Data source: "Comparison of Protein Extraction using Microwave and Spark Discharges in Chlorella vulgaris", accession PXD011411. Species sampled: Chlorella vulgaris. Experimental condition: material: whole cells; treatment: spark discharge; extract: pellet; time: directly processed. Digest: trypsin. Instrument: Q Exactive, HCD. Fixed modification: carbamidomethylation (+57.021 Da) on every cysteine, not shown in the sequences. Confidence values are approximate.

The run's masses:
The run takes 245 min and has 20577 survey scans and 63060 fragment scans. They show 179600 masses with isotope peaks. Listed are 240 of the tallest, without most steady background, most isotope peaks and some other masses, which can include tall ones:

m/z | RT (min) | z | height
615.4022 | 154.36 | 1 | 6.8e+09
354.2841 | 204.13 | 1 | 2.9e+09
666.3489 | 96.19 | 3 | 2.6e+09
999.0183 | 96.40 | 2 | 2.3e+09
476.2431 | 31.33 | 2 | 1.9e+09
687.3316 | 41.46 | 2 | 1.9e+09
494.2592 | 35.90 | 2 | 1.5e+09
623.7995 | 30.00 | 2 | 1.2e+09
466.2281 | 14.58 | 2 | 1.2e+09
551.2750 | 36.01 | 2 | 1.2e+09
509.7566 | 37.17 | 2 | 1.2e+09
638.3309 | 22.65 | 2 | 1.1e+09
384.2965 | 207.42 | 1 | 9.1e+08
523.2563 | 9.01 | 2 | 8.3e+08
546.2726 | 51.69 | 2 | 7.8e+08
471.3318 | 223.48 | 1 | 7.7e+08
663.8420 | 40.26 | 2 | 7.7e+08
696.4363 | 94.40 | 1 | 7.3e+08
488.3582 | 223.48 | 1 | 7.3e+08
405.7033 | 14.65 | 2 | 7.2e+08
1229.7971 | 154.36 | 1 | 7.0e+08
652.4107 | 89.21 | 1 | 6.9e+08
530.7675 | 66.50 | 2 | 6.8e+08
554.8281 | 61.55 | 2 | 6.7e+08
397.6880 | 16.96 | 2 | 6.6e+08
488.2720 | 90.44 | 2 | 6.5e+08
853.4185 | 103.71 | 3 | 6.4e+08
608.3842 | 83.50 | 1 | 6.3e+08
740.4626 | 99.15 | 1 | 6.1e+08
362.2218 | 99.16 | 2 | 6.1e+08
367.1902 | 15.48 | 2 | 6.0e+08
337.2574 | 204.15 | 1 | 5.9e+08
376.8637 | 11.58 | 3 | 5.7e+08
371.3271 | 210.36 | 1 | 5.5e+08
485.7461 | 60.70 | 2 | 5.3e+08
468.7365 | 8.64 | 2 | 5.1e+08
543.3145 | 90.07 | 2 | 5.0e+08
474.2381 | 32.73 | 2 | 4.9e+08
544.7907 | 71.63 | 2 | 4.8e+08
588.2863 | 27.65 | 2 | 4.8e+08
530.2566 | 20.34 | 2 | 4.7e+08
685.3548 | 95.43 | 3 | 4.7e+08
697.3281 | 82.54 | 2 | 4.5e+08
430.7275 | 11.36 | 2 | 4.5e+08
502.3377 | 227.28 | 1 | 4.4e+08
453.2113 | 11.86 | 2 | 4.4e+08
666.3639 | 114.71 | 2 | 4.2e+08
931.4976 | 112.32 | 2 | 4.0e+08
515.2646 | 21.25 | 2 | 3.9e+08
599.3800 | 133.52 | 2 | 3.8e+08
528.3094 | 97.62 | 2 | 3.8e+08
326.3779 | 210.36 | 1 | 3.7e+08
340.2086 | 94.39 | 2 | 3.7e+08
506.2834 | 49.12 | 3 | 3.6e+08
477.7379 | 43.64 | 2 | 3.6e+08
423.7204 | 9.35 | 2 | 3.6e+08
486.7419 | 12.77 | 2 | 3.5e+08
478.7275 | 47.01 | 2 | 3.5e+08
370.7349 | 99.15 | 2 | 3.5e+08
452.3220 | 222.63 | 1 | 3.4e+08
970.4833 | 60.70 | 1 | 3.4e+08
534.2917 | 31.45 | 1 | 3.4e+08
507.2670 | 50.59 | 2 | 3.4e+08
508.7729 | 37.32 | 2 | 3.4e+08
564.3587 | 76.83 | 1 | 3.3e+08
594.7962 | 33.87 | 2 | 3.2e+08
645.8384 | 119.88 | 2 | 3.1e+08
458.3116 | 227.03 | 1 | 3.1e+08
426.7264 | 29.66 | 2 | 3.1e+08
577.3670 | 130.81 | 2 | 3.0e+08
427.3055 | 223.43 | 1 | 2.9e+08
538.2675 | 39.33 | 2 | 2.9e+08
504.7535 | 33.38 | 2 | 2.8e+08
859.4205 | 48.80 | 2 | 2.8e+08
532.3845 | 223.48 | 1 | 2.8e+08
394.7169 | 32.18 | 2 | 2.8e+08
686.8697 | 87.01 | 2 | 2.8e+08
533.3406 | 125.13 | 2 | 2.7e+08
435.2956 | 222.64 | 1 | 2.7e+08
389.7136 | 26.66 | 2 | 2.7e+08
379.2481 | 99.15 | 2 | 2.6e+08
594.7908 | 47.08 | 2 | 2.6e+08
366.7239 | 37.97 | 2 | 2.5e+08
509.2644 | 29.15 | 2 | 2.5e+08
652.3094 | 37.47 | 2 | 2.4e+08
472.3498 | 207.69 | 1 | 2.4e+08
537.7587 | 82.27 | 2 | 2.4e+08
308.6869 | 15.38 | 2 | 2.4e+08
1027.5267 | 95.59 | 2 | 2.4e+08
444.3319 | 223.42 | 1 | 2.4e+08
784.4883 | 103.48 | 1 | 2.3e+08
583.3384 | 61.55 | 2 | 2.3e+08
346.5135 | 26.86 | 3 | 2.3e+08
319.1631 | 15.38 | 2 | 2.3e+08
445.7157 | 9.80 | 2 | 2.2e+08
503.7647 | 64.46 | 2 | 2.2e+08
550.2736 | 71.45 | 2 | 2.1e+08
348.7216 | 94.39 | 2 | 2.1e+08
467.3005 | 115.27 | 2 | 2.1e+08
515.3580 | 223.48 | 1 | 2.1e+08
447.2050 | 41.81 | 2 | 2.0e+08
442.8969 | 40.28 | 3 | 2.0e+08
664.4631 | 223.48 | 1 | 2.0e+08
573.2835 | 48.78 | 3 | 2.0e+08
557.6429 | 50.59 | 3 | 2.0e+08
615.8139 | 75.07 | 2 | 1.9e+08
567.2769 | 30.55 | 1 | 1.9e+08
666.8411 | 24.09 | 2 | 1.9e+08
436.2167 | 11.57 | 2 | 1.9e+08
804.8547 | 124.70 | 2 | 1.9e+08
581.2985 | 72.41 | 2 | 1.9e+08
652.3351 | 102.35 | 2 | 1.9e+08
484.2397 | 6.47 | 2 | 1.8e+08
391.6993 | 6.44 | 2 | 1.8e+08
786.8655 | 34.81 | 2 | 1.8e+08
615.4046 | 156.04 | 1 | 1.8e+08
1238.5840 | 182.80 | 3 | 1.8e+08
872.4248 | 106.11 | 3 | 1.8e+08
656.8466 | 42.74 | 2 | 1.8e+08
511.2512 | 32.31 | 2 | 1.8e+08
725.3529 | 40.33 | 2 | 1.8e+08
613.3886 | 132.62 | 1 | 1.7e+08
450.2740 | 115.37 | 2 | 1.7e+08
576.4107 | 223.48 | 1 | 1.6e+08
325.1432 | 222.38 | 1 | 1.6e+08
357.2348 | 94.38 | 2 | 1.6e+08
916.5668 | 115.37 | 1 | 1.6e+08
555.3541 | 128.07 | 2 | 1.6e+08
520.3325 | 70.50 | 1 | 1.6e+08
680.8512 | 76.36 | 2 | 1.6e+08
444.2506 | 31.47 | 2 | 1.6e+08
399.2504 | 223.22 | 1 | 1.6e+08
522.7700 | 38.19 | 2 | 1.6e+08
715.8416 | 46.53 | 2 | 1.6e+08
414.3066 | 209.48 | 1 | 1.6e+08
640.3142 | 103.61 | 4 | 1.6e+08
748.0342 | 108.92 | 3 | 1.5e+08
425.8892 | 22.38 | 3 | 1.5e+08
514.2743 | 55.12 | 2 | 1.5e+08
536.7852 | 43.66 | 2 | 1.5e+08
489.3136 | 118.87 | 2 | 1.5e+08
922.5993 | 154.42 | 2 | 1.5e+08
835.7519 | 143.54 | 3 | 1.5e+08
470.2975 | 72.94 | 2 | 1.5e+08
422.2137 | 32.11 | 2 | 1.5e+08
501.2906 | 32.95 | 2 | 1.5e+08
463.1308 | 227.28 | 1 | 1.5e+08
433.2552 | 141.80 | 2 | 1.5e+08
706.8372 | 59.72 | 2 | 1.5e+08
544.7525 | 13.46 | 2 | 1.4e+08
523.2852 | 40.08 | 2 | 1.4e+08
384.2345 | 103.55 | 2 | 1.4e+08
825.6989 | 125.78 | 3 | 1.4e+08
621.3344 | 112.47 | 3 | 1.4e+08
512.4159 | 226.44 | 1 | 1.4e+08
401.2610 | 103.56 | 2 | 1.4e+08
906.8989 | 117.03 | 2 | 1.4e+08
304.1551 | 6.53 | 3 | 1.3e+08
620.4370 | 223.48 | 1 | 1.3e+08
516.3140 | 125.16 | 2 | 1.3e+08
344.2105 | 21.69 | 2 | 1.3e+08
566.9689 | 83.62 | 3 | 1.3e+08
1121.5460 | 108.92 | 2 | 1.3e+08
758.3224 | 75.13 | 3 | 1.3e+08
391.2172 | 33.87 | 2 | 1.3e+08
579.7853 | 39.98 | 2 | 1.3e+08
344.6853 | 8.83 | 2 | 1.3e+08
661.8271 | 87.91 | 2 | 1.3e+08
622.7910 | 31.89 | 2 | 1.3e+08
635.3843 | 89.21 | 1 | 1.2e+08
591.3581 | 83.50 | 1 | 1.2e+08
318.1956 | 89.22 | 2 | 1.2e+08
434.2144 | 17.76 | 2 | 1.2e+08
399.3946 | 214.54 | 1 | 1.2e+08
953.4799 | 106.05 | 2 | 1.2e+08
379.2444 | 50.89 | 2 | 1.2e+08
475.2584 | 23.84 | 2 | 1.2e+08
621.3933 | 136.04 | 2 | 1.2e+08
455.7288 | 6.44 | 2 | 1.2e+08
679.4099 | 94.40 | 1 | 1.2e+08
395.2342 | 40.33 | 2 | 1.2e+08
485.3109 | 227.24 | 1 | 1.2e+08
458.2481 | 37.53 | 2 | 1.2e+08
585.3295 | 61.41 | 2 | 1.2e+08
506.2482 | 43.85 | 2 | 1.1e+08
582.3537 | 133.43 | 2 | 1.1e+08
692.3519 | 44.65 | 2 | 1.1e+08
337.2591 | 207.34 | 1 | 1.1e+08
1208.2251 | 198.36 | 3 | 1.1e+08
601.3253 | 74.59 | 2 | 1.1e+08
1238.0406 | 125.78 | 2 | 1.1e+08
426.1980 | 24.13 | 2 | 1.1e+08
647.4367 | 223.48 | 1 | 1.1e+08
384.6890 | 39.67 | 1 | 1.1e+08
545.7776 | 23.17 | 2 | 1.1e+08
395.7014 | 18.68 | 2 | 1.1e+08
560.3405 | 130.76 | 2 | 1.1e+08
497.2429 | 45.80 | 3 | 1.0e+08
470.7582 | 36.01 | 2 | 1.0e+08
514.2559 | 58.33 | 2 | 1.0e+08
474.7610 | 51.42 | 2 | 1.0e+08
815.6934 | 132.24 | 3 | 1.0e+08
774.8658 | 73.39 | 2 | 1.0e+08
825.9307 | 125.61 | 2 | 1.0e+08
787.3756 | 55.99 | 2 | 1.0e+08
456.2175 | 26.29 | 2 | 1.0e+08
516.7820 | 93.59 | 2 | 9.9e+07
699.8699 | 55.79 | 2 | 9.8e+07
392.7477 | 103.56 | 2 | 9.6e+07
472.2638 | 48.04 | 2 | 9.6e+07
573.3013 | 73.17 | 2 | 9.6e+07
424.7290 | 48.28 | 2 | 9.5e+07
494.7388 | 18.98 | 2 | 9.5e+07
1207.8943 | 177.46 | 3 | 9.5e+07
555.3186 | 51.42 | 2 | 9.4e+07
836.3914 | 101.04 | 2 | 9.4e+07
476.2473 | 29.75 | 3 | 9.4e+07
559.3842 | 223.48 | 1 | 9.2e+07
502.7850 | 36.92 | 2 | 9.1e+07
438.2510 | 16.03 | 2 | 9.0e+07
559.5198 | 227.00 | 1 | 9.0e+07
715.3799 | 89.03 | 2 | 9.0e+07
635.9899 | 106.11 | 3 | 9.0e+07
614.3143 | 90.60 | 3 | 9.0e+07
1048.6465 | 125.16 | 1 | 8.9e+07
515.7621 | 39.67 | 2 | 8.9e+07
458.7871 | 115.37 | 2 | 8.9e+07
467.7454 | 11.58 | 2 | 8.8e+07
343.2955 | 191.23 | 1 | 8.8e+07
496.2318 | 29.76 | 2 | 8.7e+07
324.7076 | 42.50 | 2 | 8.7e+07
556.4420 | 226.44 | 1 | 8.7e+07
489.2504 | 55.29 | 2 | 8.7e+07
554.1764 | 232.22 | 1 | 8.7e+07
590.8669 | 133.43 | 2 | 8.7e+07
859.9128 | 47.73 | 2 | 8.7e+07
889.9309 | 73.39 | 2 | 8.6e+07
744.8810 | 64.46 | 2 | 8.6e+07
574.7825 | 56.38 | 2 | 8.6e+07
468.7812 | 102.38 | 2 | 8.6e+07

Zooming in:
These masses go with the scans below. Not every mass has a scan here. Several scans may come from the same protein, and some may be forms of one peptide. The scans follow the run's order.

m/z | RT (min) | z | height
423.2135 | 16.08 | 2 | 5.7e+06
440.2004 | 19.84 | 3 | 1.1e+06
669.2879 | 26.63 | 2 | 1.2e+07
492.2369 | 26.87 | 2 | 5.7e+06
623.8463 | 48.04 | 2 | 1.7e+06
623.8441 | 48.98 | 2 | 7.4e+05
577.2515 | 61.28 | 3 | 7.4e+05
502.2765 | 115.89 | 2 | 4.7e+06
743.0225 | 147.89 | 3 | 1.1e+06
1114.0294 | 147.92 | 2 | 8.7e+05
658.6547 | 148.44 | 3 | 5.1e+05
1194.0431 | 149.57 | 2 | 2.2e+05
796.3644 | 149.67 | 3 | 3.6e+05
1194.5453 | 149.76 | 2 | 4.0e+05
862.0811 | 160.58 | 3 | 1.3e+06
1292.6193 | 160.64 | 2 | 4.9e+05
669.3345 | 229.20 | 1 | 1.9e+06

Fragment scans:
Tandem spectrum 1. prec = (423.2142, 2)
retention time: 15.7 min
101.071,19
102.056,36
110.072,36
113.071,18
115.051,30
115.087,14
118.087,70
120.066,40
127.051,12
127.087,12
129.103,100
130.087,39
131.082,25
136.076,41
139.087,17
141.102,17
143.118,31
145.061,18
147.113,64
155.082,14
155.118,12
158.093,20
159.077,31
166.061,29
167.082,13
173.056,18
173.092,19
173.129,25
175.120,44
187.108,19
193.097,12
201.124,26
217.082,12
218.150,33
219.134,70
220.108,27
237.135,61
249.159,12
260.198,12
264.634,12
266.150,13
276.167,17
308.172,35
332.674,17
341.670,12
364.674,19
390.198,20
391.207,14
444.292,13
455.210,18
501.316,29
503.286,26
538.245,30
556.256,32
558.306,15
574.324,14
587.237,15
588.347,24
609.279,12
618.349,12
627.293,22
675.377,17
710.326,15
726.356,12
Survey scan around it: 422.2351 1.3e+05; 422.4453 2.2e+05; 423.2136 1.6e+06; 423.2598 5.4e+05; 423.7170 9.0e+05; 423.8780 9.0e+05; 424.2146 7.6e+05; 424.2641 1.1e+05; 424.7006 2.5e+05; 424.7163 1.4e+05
Assigned peaks:
  118.087 y1
  219.134 y2
  237.135 b2
  308.172 b3
  455.210 b4
  556.256 b5
  627.293 b6
  364.674 b7²⁺
  201.124 y2-H2O
  391.207 b4-CH4SO
  710.326 b7-H2O
  110.072 immonium H
Rank 1: VHAM[Oxidation]TATV
Est. probability: 0.99
Other possibilities: none
From: Ammonium transporter (D9Q98_010081, A0A9D4TMR0)

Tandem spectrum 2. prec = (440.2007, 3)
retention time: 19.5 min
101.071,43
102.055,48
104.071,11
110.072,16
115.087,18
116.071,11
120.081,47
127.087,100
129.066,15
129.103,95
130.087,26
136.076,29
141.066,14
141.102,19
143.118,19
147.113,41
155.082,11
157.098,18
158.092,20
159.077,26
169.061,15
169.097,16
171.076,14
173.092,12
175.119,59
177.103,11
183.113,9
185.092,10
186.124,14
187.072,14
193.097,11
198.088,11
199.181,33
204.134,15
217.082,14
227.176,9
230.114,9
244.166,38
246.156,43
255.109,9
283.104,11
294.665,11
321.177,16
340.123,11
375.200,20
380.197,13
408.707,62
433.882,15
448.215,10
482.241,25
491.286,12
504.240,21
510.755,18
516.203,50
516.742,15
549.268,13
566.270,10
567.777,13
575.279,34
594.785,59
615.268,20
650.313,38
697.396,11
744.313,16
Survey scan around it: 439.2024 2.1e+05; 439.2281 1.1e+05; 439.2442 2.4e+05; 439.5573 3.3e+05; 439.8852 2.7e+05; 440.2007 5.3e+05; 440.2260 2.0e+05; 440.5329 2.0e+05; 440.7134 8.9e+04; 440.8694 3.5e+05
Assigned peaks:
  175.119 y1
  246.156 y2
  375.200 y3
  504.240 y4
  575.279 y5
  516.203 b4
  615.268 b5
  744.313 b6
  158.092 y1-NH3
  102.055 a1
Rank 1: ERDDVEAEEAR
Est. probability: 0.99
Other possibilities: none
From: Uncharacterized protein (D9Q98_006490, A0A9D4TKP3)

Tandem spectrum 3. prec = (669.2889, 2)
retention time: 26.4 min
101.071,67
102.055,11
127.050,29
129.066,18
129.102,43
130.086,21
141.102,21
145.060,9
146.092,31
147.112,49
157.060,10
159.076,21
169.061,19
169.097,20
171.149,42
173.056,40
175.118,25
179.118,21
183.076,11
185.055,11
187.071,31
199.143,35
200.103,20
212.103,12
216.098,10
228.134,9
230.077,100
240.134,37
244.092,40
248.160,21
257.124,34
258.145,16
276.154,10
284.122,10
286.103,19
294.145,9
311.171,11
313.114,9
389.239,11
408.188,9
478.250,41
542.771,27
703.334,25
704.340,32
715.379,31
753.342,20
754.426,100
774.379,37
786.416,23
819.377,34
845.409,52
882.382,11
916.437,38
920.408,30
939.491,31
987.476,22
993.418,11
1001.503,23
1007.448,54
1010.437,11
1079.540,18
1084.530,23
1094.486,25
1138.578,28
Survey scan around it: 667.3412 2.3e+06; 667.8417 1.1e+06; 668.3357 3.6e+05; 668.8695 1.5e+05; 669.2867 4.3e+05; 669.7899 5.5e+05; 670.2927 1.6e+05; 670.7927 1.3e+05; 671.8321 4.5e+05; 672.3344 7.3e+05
Assigned peaks:
  147.112 y1
  276.154 y2
  389.239 y3
  704.340 y6
  819.377 y7
  920.408 y8
  1007.448 y9
  1094.486 y10
  173.056 b2
  244.092 b3
  129.102 y1-H2O
  130.086 y1-NH3
  258.145 y2-H2O
  313.114 b4-H2O
  145.060 a2
  216.098 a3
  102.055 immonium E
Rank 1: GDASSTDGEELEK
Est. probability: 0.99
Other possibilities: none
From: Ammonium transporter (D9Q98_010081, A0A9D4TMR0)

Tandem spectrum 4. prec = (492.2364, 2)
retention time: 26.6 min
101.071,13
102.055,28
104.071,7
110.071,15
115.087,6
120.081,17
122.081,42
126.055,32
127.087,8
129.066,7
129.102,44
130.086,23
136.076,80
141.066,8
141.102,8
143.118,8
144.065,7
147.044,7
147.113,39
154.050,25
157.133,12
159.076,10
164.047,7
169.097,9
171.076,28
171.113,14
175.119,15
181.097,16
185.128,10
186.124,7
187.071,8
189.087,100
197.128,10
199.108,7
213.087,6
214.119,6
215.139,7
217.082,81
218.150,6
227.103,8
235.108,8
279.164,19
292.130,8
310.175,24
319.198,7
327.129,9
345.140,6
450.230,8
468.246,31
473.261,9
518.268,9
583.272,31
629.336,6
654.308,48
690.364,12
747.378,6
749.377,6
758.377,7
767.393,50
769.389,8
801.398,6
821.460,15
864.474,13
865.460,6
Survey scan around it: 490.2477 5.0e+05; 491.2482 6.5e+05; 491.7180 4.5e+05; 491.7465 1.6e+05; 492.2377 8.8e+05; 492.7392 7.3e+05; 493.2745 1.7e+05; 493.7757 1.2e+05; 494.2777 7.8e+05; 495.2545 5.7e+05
Assigned peaks:
  147.113 y1
  310.175 y2
  468.246 y4
  583.272 y5
  654.308 y6
  767.393 y7
  217.082 b2
  129.102 y1-H2O
  130.086 y1-NH3
  450.230 y4-H2O
  749.377 y7-H2O
  189.087 a2
  141.066 GT-H2O internal
  157.133 LA-CO internal
  159.076 GT internal
  185.128 LA internal
  187.071 AD internal
  345.140 ADGT internal
  102.055 immonium E
  136.076 immonium Y
Rank 1: SELADGTYK
Est. probability: 0.99
Other possibilities: none
From: Ammonium transporter (D9Q98_010081, A0A9D4TMR0)

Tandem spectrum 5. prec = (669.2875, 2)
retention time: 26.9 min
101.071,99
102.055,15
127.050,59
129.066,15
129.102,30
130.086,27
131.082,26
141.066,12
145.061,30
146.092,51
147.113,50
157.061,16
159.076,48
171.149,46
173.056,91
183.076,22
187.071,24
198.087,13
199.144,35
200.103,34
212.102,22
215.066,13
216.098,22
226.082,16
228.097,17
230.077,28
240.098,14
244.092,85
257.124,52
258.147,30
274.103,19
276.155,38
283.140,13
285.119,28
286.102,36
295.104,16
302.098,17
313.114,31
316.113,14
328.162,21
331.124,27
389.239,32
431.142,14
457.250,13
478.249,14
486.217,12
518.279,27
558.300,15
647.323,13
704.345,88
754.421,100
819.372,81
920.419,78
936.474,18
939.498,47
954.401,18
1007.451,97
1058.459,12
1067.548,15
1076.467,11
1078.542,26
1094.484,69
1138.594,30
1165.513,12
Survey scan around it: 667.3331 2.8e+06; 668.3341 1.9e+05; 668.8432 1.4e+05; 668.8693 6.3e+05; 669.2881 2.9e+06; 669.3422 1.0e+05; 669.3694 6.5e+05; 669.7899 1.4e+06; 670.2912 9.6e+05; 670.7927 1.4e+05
The same precursor as scan 3. Recurring here: scan 3's y1, y2, y3, y6, y7, y8, y9 and y10.
Assigned peaks:
  147.113 y1
  276.155 y2
  389.239 y3
  518.279 y4
  647.323 y5
  704.345 y6
  819.372 y7
  920.419 y8
  1007.451 y9
  1094.484 y10
  1165.513 y11
  173.056 b2
  244.092 b3
  331.124 b4
  129.102 y1-H2O
  130.086 y1-NH3
  258.147 y2-H2O
  1076.467 y10-H2O
  226.082 b3-H2O
  313.114 b4-H2O
  145.061 a2
  216.098 a3
  131.082 AS-CO internal
  141.066 AS-H2O internal
  159.076 AS internal
  187.071 DA internal
  274.103 DAS internal
  302.098 DGE internal
  316.113 GEE internal
  431.142 DGEE internal
  102.055 immonium E
Rank 1: GDASSTDGEELEK
Est. probability: 0.99
Other possibilities: none
From: Ammonium transporter (D9Q98_010081, A0A9D4TMR0)

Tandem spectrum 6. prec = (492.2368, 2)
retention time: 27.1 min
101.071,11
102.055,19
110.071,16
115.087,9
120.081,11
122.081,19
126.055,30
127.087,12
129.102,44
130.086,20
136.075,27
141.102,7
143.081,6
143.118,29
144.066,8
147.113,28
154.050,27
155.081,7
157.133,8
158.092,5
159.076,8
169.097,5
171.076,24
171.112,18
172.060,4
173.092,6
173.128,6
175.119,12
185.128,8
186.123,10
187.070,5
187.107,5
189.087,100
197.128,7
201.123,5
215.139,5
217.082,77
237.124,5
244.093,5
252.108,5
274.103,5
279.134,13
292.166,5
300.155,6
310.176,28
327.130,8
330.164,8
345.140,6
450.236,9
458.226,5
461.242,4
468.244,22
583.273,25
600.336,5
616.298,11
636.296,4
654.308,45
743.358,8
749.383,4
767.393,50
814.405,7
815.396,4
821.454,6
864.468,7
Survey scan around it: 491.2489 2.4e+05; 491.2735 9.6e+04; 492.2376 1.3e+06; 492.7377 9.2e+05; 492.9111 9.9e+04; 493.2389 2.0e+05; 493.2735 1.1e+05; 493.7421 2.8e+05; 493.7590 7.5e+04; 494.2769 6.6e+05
The same precursor as scan 4. Recurring here: scan 4's b2, y1, y2, y4, y5, y6 and y7.
Assigned peaks:
  147.113 y1
  310.176 y2
  468.244 y4
  583.273 y5
  654.308 y6
  767.393 y7
  217.082 b2
  330.164 b3
  129.102 y1-H2O
  130.086 y1-NH3
  292.166 y2-H2O
  450.236 y4-H2O
  636.296 y6-H2O
  749.383 y7-H2O
  189.087 a2
  157.133 LA-CO internal
  159.076 GT internal
  185.128 LA internal
  187.070 AD internal
  244.093 ADG internal
  274.103 DGT internal
  300.155 LAD internal
  345.140 ADGT internal
  102.055 immonium E
  136.075 immonium Y
Rank 1: SELADGTYK
Est. probability: 0.99
Other possibilities: none
From: Ammonium transporter (D9Q98_010081, A0A9D4TMR0)

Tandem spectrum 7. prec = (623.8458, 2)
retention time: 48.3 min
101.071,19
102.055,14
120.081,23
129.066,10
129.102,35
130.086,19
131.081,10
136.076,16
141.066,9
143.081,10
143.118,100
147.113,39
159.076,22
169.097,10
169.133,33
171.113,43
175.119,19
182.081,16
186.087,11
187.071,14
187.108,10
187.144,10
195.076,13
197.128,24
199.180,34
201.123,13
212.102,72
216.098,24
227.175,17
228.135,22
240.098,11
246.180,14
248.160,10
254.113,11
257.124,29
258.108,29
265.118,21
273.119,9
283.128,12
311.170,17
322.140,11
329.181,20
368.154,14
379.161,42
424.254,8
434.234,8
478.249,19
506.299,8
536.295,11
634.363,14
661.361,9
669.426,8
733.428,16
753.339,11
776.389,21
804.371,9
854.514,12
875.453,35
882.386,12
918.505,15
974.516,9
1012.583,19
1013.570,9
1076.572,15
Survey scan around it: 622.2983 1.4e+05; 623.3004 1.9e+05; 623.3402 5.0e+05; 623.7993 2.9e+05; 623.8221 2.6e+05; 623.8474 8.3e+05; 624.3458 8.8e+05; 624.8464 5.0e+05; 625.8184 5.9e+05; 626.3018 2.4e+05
Assigned peaks:
  147.113 y1
  246.180 y2
  506.299 y4
  634.363 y5
  733.428 y6
  918.505 y8
  1076.572 y10
  171.113 b2
  228.135 b3
  329.181 b4
  129.102 y1-H2O
  130.086 y1-NH3
  669.426 y6-CH4SO
  1012.583 y10-CH4SO
  311.170 b4-H2O
  143.118 a2
  216.098 GTG internal
  101.071 immonium Q
Rank 1: AVGTGQVQM[Oxidation]IVK
Est. probability: 0.99
Other possibilities: none
From: MD-2-related lipid-recognition domain-containing protein (D9Q98_006966, A0A9D4YUH6)

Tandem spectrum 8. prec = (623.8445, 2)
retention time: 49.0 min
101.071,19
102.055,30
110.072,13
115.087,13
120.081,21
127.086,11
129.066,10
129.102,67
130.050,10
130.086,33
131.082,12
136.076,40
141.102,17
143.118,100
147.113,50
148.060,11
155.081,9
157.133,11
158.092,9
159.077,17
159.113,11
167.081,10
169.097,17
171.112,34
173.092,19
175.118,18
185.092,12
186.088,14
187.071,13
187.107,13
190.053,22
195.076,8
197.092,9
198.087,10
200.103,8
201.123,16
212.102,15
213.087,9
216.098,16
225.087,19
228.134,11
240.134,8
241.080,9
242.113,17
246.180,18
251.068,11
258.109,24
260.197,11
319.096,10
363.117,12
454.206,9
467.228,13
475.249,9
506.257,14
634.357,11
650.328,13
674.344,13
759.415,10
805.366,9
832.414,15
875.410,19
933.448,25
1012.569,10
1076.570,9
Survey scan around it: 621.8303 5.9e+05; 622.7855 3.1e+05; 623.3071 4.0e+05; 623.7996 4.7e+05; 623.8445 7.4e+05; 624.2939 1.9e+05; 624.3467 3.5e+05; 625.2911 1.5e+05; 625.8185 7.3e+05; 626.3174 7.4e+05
Same precursor as scan 7. Shared peaks include that scan's b2, b3, y1, y2, y5 and y10.
Assigned peaks:
  147.113 y1
  246.180 y2
  634.357 y5
  1076.570 y10
  171.112 b2
  228.134 b3
  129.102 y1-H2O
  130.086 y1-NH3
  143.118 a2
  198.087 GTG-H2O internal
  216.098 GTG internal
  101.071 immonium Q
Rank 1: AVGTGQVQM[Oxidation]IVK
Est. probability: 0.90
Other possibilities: none
From: MD-2-related lipid-recognition domain-containing protein (D9Q98_006966, A0A9D4YUH6)

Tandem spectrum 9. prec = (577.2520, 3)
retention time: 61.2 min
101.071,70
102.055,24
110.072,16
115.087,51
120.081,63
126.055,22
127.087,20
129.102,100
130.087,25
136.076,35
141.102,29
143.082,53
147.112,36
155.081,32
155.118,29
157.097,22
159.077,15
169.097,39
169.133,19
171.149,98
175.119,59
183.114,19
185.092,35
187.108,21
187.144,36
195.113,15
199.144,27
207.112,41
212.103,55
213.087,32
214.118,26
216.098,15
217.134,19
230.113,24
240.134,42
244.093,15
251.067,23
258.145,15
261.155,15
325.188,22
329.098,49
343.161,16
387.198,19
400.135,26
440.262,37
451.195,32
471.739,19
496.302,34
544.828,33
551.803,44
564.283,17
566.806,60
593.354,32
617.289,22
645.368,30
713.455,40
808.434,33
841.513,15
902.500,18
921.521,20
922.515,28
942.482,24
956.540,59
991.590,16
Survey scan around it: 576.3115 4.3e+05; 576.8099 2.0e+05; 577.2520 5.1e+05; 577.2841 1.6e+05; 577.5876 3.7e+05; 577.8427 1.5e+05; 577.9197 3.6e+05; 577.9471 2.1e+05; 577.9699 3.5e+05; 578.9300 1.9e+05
Assigned peaks:
  175.119 y1
  451.195 y3
  564.283 y4
  258.145 b2
  617.289 b5
  387.198 y3-CH4SO
  240.134 b2-H2O
  169.097 b3-H2O²⁺
  102.055 immonium E
  120.081 immonium F
Rank 1: KEPDFTADDM[Oxidation]IM[Oxidation]ER
Est. probability: 0.90
Other possibilities: none
From: NAD-dependent epimerase/dehydratase domain-containing protein (D9Q98_002164, A0A9D4TVV2)

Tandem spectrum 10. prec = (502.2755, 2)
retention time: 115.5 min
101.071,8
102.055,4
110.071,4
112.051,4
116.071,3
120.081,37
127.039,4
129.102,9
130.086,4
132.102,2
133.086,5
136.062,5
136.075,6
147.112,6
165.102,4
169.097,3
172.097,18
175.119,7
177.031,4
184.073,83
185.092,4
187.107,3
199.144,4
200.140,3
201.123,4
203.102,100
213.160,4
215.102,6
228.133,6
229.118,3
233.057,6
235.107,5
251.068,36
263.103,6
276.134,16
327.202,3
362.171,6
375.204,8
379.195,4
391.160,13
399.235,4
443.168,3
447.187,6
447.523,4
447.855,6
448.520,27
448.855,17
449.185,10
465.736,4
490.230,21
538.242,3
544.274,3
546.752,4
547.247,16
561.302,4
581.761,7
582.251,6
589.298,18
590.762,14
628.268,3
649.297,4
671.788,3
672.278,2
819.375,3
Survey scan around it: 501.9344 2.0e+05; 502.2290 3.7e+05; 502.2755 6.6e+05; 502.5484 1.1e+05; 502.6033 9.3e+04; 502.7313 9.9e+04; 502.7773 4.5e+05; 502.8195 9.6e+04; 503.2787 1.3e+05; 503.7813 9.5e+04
Assigned peaks:
  203.102 y2
  215.102 b2
  362.171 b3
  490.230 b4
  589.298 b5
  185.092 y2-H2O
  187.107 a2
  561.302 a5
  327.202 QVV internal
  375.204 FQV internal
  391.160 DFQ internal
  101.071 immonium Q
  120.081 immonium F
Rank 1: VDFQVVIPS
Est. probability: 0.98
Other possibilities: none
From: MD-2-related lipid-recognition domain-containing protein (D9Q98_006966, A0A9D4YUH6)

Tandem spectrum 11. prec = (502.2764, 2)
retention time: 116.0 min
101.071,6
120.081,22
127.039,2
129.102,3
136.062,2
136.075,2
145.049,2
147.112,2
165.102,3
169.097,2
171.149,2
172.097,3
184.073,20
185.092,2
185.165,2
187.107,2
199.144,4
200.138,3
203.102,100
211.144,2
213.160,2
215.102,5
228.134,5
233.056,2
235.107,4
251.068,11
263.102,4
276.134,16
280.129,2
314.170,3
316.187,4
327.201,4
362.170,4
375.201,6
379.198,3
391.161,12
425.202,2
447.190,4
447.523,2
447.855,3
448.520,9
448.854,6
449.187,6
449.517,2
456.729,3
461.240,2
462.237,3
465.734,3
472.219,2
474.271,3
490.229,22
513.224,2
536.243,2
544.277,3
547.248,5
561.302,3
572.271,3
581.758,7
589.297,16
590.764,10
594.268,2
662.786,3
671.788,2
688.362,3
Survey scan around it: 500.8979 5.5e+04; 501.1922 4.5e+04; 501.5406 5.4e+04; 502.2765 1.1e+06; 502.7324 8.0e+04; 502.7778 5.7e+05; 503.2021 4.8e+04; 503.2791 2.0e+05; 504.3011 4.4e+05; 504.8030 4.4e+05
Same precursor as scan 10. Recurring here: that scan's b2, b3, b4, b5 and y2.
Assigned peaks:
  203.102 y2
  316.187 y3
  215.102 b2
  362.170 b3
  490.229 b4
  589.297 b5
  688.362 b6
  185.092 y2-H2O
  472.219 b4-H2O
  572.271 b5-NH3
  187.107 a2
  462.237 a4
  561.302 a5
  171.149 VV-CO internal
  185.165 VI-CO internal
  199.144 VV internal
  200.138 QV-CO internal
  211.144 IP internal
  213.160 VI internal
  228.134 QV internal
  235.107 DF-CO internal
  263.102 DF internal
  276.134 FQ internal
  327.201 QVV internal
  375.201 FQV internal
  391.161 DFQ internal
  474.271 FQVV internal
  101.071 immonium Q
  120.081 immonium F
Rank 1: VDFQVVIPS
Est. probability: 0.99
Other possibilities: none
From: MD-2-related lipid-recognition domain-containing protein (D9Q98_006966, A0A9D4YUH6)

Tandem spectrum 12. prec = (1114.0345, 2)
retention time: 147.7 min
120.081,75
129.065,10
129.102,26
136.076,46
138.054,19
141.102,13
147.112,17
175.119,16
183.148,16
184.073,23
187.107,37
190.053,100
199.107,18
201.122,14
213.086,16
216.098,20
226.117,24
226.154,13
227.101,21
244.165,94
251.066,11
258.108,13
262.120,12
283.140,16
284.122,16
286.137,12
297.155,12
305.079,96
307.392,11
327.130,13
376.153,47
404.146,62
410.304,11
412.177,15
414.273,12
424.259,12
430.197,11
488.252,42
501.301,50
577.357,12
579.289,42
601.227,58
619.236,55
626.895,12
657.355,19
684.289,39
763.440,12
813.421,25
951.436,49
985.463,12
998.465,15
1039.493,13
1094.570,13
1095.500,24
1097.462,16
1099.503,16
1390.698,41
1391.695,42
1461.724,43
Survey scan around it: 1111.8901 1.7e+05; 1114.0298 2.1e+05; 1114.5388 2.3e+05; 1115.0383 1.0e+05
Assigned peaks:
  147.112 y1
  244.165 y2
  414.273 y4
  501.301 y5
  763.440 y7
  190.053 b1
  305.079 b2
  404.146 b3
  619.236 b5
  129.102 y1-H2O
  226.154 y2-H2O
  601.227 b5-H2O
  376.153 a3
  129.065 AG internal
  187.107 VS internal
  216.098 NT internal
  120.081 immonium F
  136.076 immonium Y
Rank 1: [Acetyl]-M[Oxidation]DVNTFAGDVDQIYVSGLPK
Est. probability: 0.99
Other possibilities: none
From: Uncharacterized protein (D9Q98_006490, A0A9D4TKP3)

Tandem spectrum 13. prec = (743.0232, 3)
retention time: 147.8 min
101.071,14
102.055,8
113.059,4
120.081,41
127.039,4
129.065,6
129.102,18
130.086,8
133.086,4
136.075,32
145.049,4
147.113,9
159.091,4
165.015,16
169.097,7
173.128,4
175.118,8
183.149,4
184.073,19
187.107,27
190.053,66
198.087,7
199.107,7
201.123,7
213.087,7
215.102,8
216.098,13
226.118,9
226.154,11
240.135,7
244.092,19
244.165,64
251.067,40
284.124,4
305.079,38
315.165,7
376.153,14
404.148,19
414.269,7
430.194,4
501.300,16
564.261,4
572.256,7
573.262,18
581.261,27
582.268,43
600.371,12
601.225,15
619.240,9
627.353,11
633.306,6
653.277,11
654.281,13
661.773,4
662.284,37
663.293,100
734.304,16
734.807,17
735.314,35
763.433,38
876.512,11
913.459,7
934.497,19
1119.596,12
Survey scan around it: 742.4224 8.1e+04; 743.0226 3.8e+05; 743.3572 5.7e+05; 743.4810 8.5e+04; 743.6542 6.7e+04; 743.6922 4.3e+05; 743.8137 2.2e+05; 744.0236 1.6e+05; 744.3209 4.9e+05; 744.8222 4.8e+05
The same neutral mass as scan 12, in a different charge state and at about the same time. The peaks in common include scan 12's b2, b3, b5, y1, y2, y4, y5 and y7.
Assigned peaks:
  147.113 y1
  244.165 y2
  414.269 y4
  501.300 y5
  600.371 y6
  763.433 y7
  876.512 y8
  1119.596 y10
  190.053 b1
  305.079 b2
  404.148 b3
  619.240 b5
  129.102 y1-H2O
  130.086 y1-NH3
  226.154 y2-H2O
  601.225 b5-H2O
  376.153 a3
  244.092 AGD internal
  315.165 VNT internal
  430.194 DVNT internal
  101.071 immonium Q
  120.081 immonium F
  136.075 immonium Y
Rank 1: [Acetyl]-M[Oxidation]DVNTFAGDVDQIYVSGLPK
Est. probability: 0.99
Other possibilities: none
From: Uncharacterized protein (D9Q98_006490, A0A9D4TKP3)

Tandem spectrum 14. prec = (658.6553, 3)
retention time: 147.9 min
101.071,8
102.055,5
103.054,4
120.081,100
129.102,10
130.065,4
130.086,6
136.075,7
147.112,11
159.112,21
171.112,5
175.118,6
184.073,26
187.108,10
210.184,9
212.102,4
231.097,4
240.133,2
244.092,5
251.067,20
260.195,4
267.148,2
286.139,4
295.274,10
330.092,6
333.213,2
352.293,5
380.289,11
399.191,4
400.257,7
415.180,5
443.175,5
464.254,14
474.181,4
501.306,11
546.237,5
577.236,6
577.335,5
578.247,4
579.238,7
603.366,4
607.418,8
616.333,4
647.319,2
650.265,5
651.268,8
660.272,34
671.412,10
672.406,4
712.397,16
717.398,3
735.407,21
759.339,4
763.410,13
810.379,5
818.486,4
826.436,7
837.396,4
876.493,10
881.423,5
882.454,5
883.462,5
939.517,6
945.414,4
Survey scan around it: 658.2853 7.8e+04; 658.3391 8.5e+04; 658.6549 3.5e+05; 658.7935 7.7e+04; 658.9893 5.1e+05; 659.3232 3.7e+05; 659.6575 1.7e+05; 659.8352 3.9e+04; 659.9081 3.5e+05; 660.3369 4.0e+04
Assigned peaks:
  147.112 y1
  260.195 y2
  464.254 y4
  577.335 y5
  735.407 y7
  187.108 b2
  660.272 b6
  759.339 b7
  945.414 b9
  129.102 y1-H2O
  130.086 y1-NH3
  400.257 y4-CH4SO
  717.398 y7-H2O
  399.191 b4-H2O
  159.112 a2
  171.112 VA internal
  231.097 TE internal
  244.092 QD internal
  286.139 DVA internal
  474.181 TEQD internal
  101.071 immonium Q
  102.055 immonium E
  120.081 immonium F
Rank 1: SVTEQDVADFFGTIGM[Oxidation]IK
Est. probability: 0.99
Other possibilities: none
From: Uncharacterized protein (D9Q98_006490, A0A9D4TKP3)

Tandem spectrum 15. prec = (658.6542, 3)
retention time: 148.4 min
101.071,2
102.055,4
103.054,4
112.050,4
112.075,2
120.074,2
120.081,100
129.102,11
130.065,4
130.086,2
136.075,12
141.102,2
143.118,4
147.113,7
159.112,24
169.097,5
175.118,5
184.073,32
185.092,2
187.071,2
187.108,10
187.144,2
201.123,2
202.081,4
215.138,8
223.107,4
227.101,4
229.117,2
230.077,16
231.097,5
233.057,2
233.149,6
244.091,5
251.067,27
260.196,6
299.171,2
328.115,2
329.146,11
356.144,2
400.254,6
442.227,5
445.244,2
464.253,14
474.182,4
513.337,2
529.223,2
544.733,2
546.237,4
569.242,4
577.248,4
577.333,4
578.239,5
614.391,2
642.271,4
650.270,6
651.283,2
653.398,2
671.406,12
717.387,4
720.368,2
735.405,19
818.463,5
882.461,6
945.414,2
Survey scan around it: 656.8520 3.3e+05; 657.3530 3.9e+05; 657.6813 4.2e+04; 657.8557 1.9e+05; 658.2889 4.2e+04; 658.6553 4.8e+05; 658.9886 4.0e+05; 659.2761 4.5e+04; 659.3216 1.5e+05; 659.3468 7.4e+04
Same precursor as scan 14. Shared peaks include scan 14's b2, b9, y1, y2, y4, y5 and y7.
Assigned peaks:
  147.113 y1
  260.196 y2
  464.253 y4
  577.333 y5
  735.405 y7
  187.108 b2
  945.414 b9
  129.102 y1-H2O
  130.086 y1-NH3
  400.254 y4-CH4SO
  513.337 y5-CH4SO
  671.406 y7-CH4SO
  169.097 b2-H2O
  642.271 b6-H2O
  159.112 a2
  187.071 AD internal
  187.144 TI-CO internal
  201.123 VT internal
  215.138 TI internal
  231.097 TE internal
  244.091 QD internal
  474.182 TEQD internal
  101.071 immonium Q
  102.055 immonium E
  120.081 immonium F
Rank 1: SVTEQDVADFFGTIGM[Oxidation]IK
Est. probability: 0.90
Other possibilities: none
From: Uncharacterized protein (D9Q98_006490, A0A9D4TKP3)

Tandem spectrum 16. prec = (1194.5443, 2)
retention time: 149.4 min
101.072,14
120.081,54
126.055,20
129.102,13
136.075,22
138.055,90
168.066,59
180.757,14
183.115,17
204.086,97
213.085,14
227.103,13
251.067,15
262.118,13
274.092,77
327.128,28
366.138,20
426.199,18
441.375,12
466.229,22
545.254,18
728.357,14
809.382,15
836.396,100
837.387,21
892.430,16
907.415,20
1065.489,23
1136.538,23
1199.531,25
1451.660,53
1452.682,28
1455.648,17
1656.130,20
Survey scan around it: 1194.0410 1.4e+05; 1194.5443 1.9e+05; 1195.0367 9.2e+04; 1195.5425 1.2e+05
Assigned peaks:
  466.229 y4
  836.396 y7
  907.415 y8
  1065.489 y10
  1136.538 y11
  545.254 b6
  129.102 y1-H2O
  327.128 b4-H2O
  426.199 b5-H2O
  120.081 immonium F
Rank 1: GDATVTFEDPFAAASAPSWFDGK at M+1
Est. probability: 0.90
Other possibilities: none
From: Uncharacterized protein (D9Q98_006490, A0A9D4TKP3)

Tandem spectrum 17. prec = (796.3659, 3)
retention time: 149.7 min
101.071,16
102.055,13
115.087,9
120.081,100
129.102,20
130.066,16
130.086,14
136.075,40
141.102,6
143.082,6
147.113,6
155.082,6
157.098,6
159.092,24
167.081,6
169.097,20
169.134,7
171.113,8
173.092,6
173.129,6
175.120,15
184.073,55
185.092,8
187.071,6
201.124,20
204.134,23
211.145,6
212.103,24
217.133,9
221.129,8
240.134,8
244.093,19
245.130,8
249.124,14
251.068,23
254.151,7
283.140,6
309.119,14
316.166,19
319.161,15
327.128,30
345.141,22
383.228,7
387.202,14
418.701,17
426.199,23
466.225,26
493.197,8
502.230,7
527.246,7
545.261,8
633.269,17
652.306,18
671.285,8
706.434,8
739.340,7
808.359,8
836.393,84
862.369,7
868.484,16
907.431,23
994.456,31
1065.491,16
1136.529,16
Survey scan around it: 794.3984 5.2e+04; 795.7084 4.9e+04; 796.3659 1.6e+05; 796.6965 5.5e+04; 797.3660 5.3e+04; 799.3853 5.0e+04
Assigned peaks:
  147.113 y1
  204.134 y2
  319.161 y3
  466.225 y4
  652.306 y5
  739.340 y6
  836.393 y7
  418.701 y7²⁺
  907.431 y8
  994.456 y9
  1065.491 y10
  1136.529 y11
  244.093 b3
  345.141 b4
  545.261 b6
  129.102 y1-H2O
  130.086 y1-NH3
  327.128 b4-H2O
  426.199 b5-H2O
  527.246 b6-H2O
  115.087 AA-CO internal
  141.102 AP-CO internal
  143.082 AA internal
  155.082 AT-H2O internal
  157.098 PS-CO internal
  167.081 PS-H2O internal
  169.097 AP internal
  173.092 AT internal
  173.129 TV-CO internal
  185.092 PS internal
  187.071 DA internal
  201.124 TV internal
  217.133 PF-CO internal
  221.129 TF-CO internal
  245.130 PF internal
  249.124 TF internal
  316.166 PFA internal
  387.202 PFAA internal
  493.197 TFED internal
  633.269 PSWFD internal
  102.055 immonium E
  120.081 immonium F
  159.092 immonium W
Rank 1: GDATVTFEDPFAAASAPSWFDGK
Est. probability: 0.99
Other possibilities: none
From: Uncharacterized protein (D9Q98_006490, A0A9D4TKP3)

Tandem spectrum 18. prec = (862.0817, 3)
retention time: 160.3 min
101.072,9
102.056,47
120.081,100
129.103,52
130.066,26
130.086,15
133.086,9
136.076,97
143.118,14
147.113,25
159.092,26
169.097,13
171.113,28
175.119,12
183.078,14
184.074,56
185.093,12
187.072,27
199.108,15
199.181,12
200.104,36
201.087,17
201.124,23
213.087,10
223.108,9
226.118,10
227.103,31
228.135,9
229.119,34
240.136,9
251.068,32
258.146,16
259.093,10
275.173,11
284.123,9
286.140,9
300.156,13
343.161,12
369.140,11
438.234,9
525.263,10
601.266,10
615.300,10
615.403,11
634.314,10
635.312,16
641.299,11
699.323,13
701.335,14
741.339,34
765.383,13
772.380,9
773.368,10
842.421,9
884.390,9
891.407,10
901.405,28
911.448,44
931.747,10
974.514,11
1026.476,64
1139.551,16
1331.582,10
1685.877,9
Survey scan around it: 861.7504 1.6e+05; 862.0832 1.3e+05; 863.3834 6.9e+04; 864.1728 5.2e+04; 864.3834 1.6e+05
Assigned peaks:
  147.113 y1
  275.173 y2
  438.234 y3
  525.263 y4
  741.339 y6
  911.448 y8
  1026.476 y9
  1139.551 y10
  200.104 b2
  901.405 b8
  1331.582 b12
  129.103 y1-H2O
  130.086 y1-NH3
  258.146 y2-NH3
  183.078 b2-NH3
  369.140 b4-NH3
  884.390 b8-NH3
  143.118 GL-CO internal
  171.113 GL internal
  187.072 AD internal
  199.108 TP internal
  201.124 DL-CO internal
  227.103 PE internal
  229.119 DL internal
  286.140 IDG internal
  300.156 ADL internal
  101.072 immonium Q
  102.056 immonium E
  120.081 immonium F
  136.076 immonium Y
  159.092 immonium W
Rank 1: AQADLDWTPEFGLIDGLTDSYQK at M+1
Est. probability: 0.99
Other possibilities: none
From: NAD-dependent epimerase/dehydratase domain-containing protein (D9Q98_002164, A0A9D4TVV2)

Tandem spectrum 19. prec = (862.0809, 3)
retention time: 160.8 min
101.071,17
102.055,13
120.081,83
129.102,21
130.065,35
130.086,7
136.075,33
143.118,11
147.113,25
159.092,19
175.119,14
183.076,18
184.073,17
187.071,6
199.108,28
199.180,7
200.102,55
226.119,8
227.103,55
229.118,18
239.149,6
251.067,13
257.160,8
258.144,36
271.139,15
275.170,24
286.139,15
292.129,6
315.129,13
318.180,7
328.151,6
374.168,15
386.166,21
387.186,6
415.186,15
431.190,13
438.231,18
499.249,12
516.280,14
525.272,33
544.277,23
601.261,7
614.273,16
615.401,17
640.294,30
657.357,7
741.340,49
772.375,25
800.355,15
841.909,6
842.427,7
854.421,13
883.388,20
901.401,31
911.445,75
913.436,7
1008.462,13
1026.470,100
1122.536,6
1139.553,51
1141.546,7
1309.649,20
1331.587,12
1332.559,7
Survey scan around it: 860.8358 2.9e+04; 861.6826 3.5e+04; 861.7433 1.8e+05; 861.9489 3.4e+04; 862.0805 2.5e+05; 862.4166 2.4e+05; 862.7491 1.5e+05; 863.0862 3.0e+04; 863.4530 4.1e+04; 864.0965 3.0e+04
Assigned peaks:
  147.113 y1
  275.170 y2
  438.231 y3
  640.294 y5
  741.340 y6
  854.421 y7
  911.445 y8
  1026.470 y9
  1139.553 y10
  1309.649 y12
  841.909 y15²⁺
  200.102 b2
  271.139 b3
  386.166 b4
  499.249 b5
  614.273 b6
  800.355 b7
  901.401 b8
  1331.587 b12
  129.102 y1-H2O
  130.086 y1-NH3
  257.160 y2-H2O
  258.144 y2-NH3
  1008.462 y9-H2O
  1122.536 y10-NH3
  183.076 b2-NH3
  883.388 b8-H2O
  187.071 AD internal
  199.108 TP internal
  227.103 PE internal
  229.118 DL internal
  286.139 IDG internal
  292.129 YQ internal
  315.129 QAD internal
  318.180 FGL internal
  328.151 TPE internal
  374.168 PEF internal
  387.186 DGLT internal
  431.190 PEFG internal
  544.277 PEFGL internal
  657.357 PEFGLI internal
  101.071 immonium Q
  102.055 immonium E
  120.081 immonium F
  136.075 immonium Y
  159.092 immonium W
Rank 1: AQADLDWTPEFGLIDGLTDSYQK at M+1
Est. probability: 0.99
Other possibilities: none
From: NAD-dependent epimerase/dehydratase domain-containing protein (D9Q98_002164, A0A9D4TVV2)

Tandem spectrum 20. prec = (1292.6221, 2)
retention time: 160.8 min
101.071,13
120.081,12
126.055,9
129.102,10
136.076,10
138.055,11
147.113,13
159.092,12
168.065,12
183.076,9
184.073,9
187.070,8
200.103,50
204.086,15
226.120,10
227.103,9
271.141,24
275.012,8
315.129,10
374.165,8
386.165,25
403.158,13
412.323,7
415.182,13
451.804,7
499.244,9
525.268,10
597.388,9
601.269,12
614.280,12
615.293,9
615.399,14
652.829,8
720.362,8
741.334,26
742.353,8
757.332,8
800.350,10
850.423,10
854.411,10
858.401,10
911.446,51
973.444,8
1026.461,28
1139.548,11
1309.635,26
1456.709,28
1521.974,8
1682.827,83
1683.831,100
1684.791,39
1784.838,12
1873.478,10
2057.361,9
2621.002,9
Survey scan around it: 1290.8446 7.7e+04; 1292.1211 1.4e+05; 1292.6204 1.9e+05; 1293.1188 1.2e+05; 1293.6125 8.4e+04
Assigned peaks:
  147.113 y1
  525.268 y4
  741.334 y6
  854.411 y7
  911.446 y8
  1026.461 y9
  1139.548 y10
  1309.635 y12
  1456.709 y13
  1682.827 y15
  200.103 b2
  271.141 b3
  386.165 b4
  499.244 b5
  614.280 b6
  800.350 b7
  129.102 y1-H2O
  720.362 y13-NH3²⁺
  183.076 b2-NH3
  187.070 AD internal
  227.103 PE internal
  315.129 QAD internal
  374.165 PEF internal
  403.158 DWT internal
  415.182 ADLD internal
  101.071 immonium Q
  120.081 immonium F
  136.076 immonium Y
  159.092 immonium W
  1683.831 y15 iso1
Rank 1: AQADLDWTPEFGLIDGLTDSYQK at M+1
Est. probability: 0.99
Other possibilities: none
From: NAD-dependent epimerase/dehydratase domain-containing protein (D9Q98_002164, A0A9D4TVV2)

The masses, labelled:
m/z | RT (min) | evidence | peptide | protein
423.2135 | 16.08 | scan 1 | VHAM[Oxidation]TATV | Ammonium transporter (A0A9D4TMR0)
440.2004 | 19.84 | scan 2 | ERDDVEAEEAR | Uncharacterized protein (A0A9D4TKP3)
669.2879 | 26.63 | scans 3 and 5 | GDASSTDGEELEK | Ammonium transporter (A0A9D4TMR0)
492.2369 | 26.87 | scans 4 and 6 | SELADGTYK | Ammonium transporter (A0A9D4TMR0)
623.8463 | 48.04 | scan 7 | AVGTGQVQM[Oxidation]IVK | MD-2-related lipid-recognition domain-containing protein (A0A9D4YUH6)
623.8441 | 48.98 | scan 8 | AVGTGQVQM[Oxidation]IVK | MD-2-related lipid-recognition domain-containing protein (A0A9D4YUH6)
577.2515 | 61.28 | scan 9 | KEPDFTADDM[Oxidation]IM[Oxidation]ER | NAD-dependent epimerase/dehydratase domain-containing protein (A0A9D4TVV2)
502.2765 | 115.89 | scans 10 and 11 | VDFQVVIPS | MD-2-related lipid-recognition domain-containing protein (A0A9D4YUH6)
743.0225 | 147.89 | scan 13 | [Acetyl]-M[Oxidation]DVNTFAGDVDQIYVSGLPK | Uncharacterized protein (A0A9D4TKP3)
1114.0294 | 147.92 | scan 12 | [Acetyl]-M[Oxidation]DVNTFAGDVDQIYVSGLPK | Uncharacterized protein (A0A9D4TKP3)
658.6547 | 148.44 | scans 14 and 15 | SVTEQDVADFFGTIGM[Oxidation]IK | Uncharacterized protein (A0A9D4TKP3)
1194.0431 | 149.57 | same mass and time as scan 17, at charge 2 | GDATVTFEDPFAAASAPSWFDGK | Uncharacterized protein (A0A9D4TKP3)
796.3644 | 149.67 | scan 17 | GDATVTFEDPFAAASAPSWFDGK | Uncharacterized protein (A0A9D4TKP3)
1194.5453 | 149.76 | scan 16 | GDATVTFEDPFAAASAPSWFDGK at M+1 | Uncharacterized protein (A0A9D4TKP3)
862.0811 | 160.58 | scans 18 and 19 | AQADLDWTPEFGLIDGLTDSYQK at M+1 | NAD-dependent epimerase/dehydratase domain-containing protein (A0A9D4TVV2)
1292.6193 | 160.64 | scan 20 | AQADLDWTPEFGLIDGLTDSYQK at M+1 | NAD-dependent epimerase/dehydratase domain-containing protein (A0A9D4TVV2)
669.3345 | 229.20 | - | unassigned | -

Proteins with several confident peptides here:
- Scans 1, 3, 4, 5 and 6: 3 peptides of Ammonium transporter (D9Q98_010081, A0A9D4TMR0). These scans cover residues 170-178, 481-493 and 505-512 of its 512 residues.
- Scans 2, 12, 13, 14, 15, 16 and 17: 4 peptides of Uncharacterized protein (D9Q98_006490, A0A9D4TKP3). These scans cover residues 1-38, 61-83 and 1047-1057 of its 1112 residues.
- Scans 7, 8, 10 and 11: 2 peptides of MD-2-related lipid-recognition domain-containing protein (D9Q98_006966, A0A9D4YUH6). These scans cover residues 67-78 and 139-147 of its 175 residues.
- Scans 9, 18, 19 and 20: 2 peptides of NAD-dependent epimerase/dehydratase domain-containing protein (D9Q98_002164, A0A9D4TVV2). These scans cover residues 352-374 and 383-396 of its 405 residues.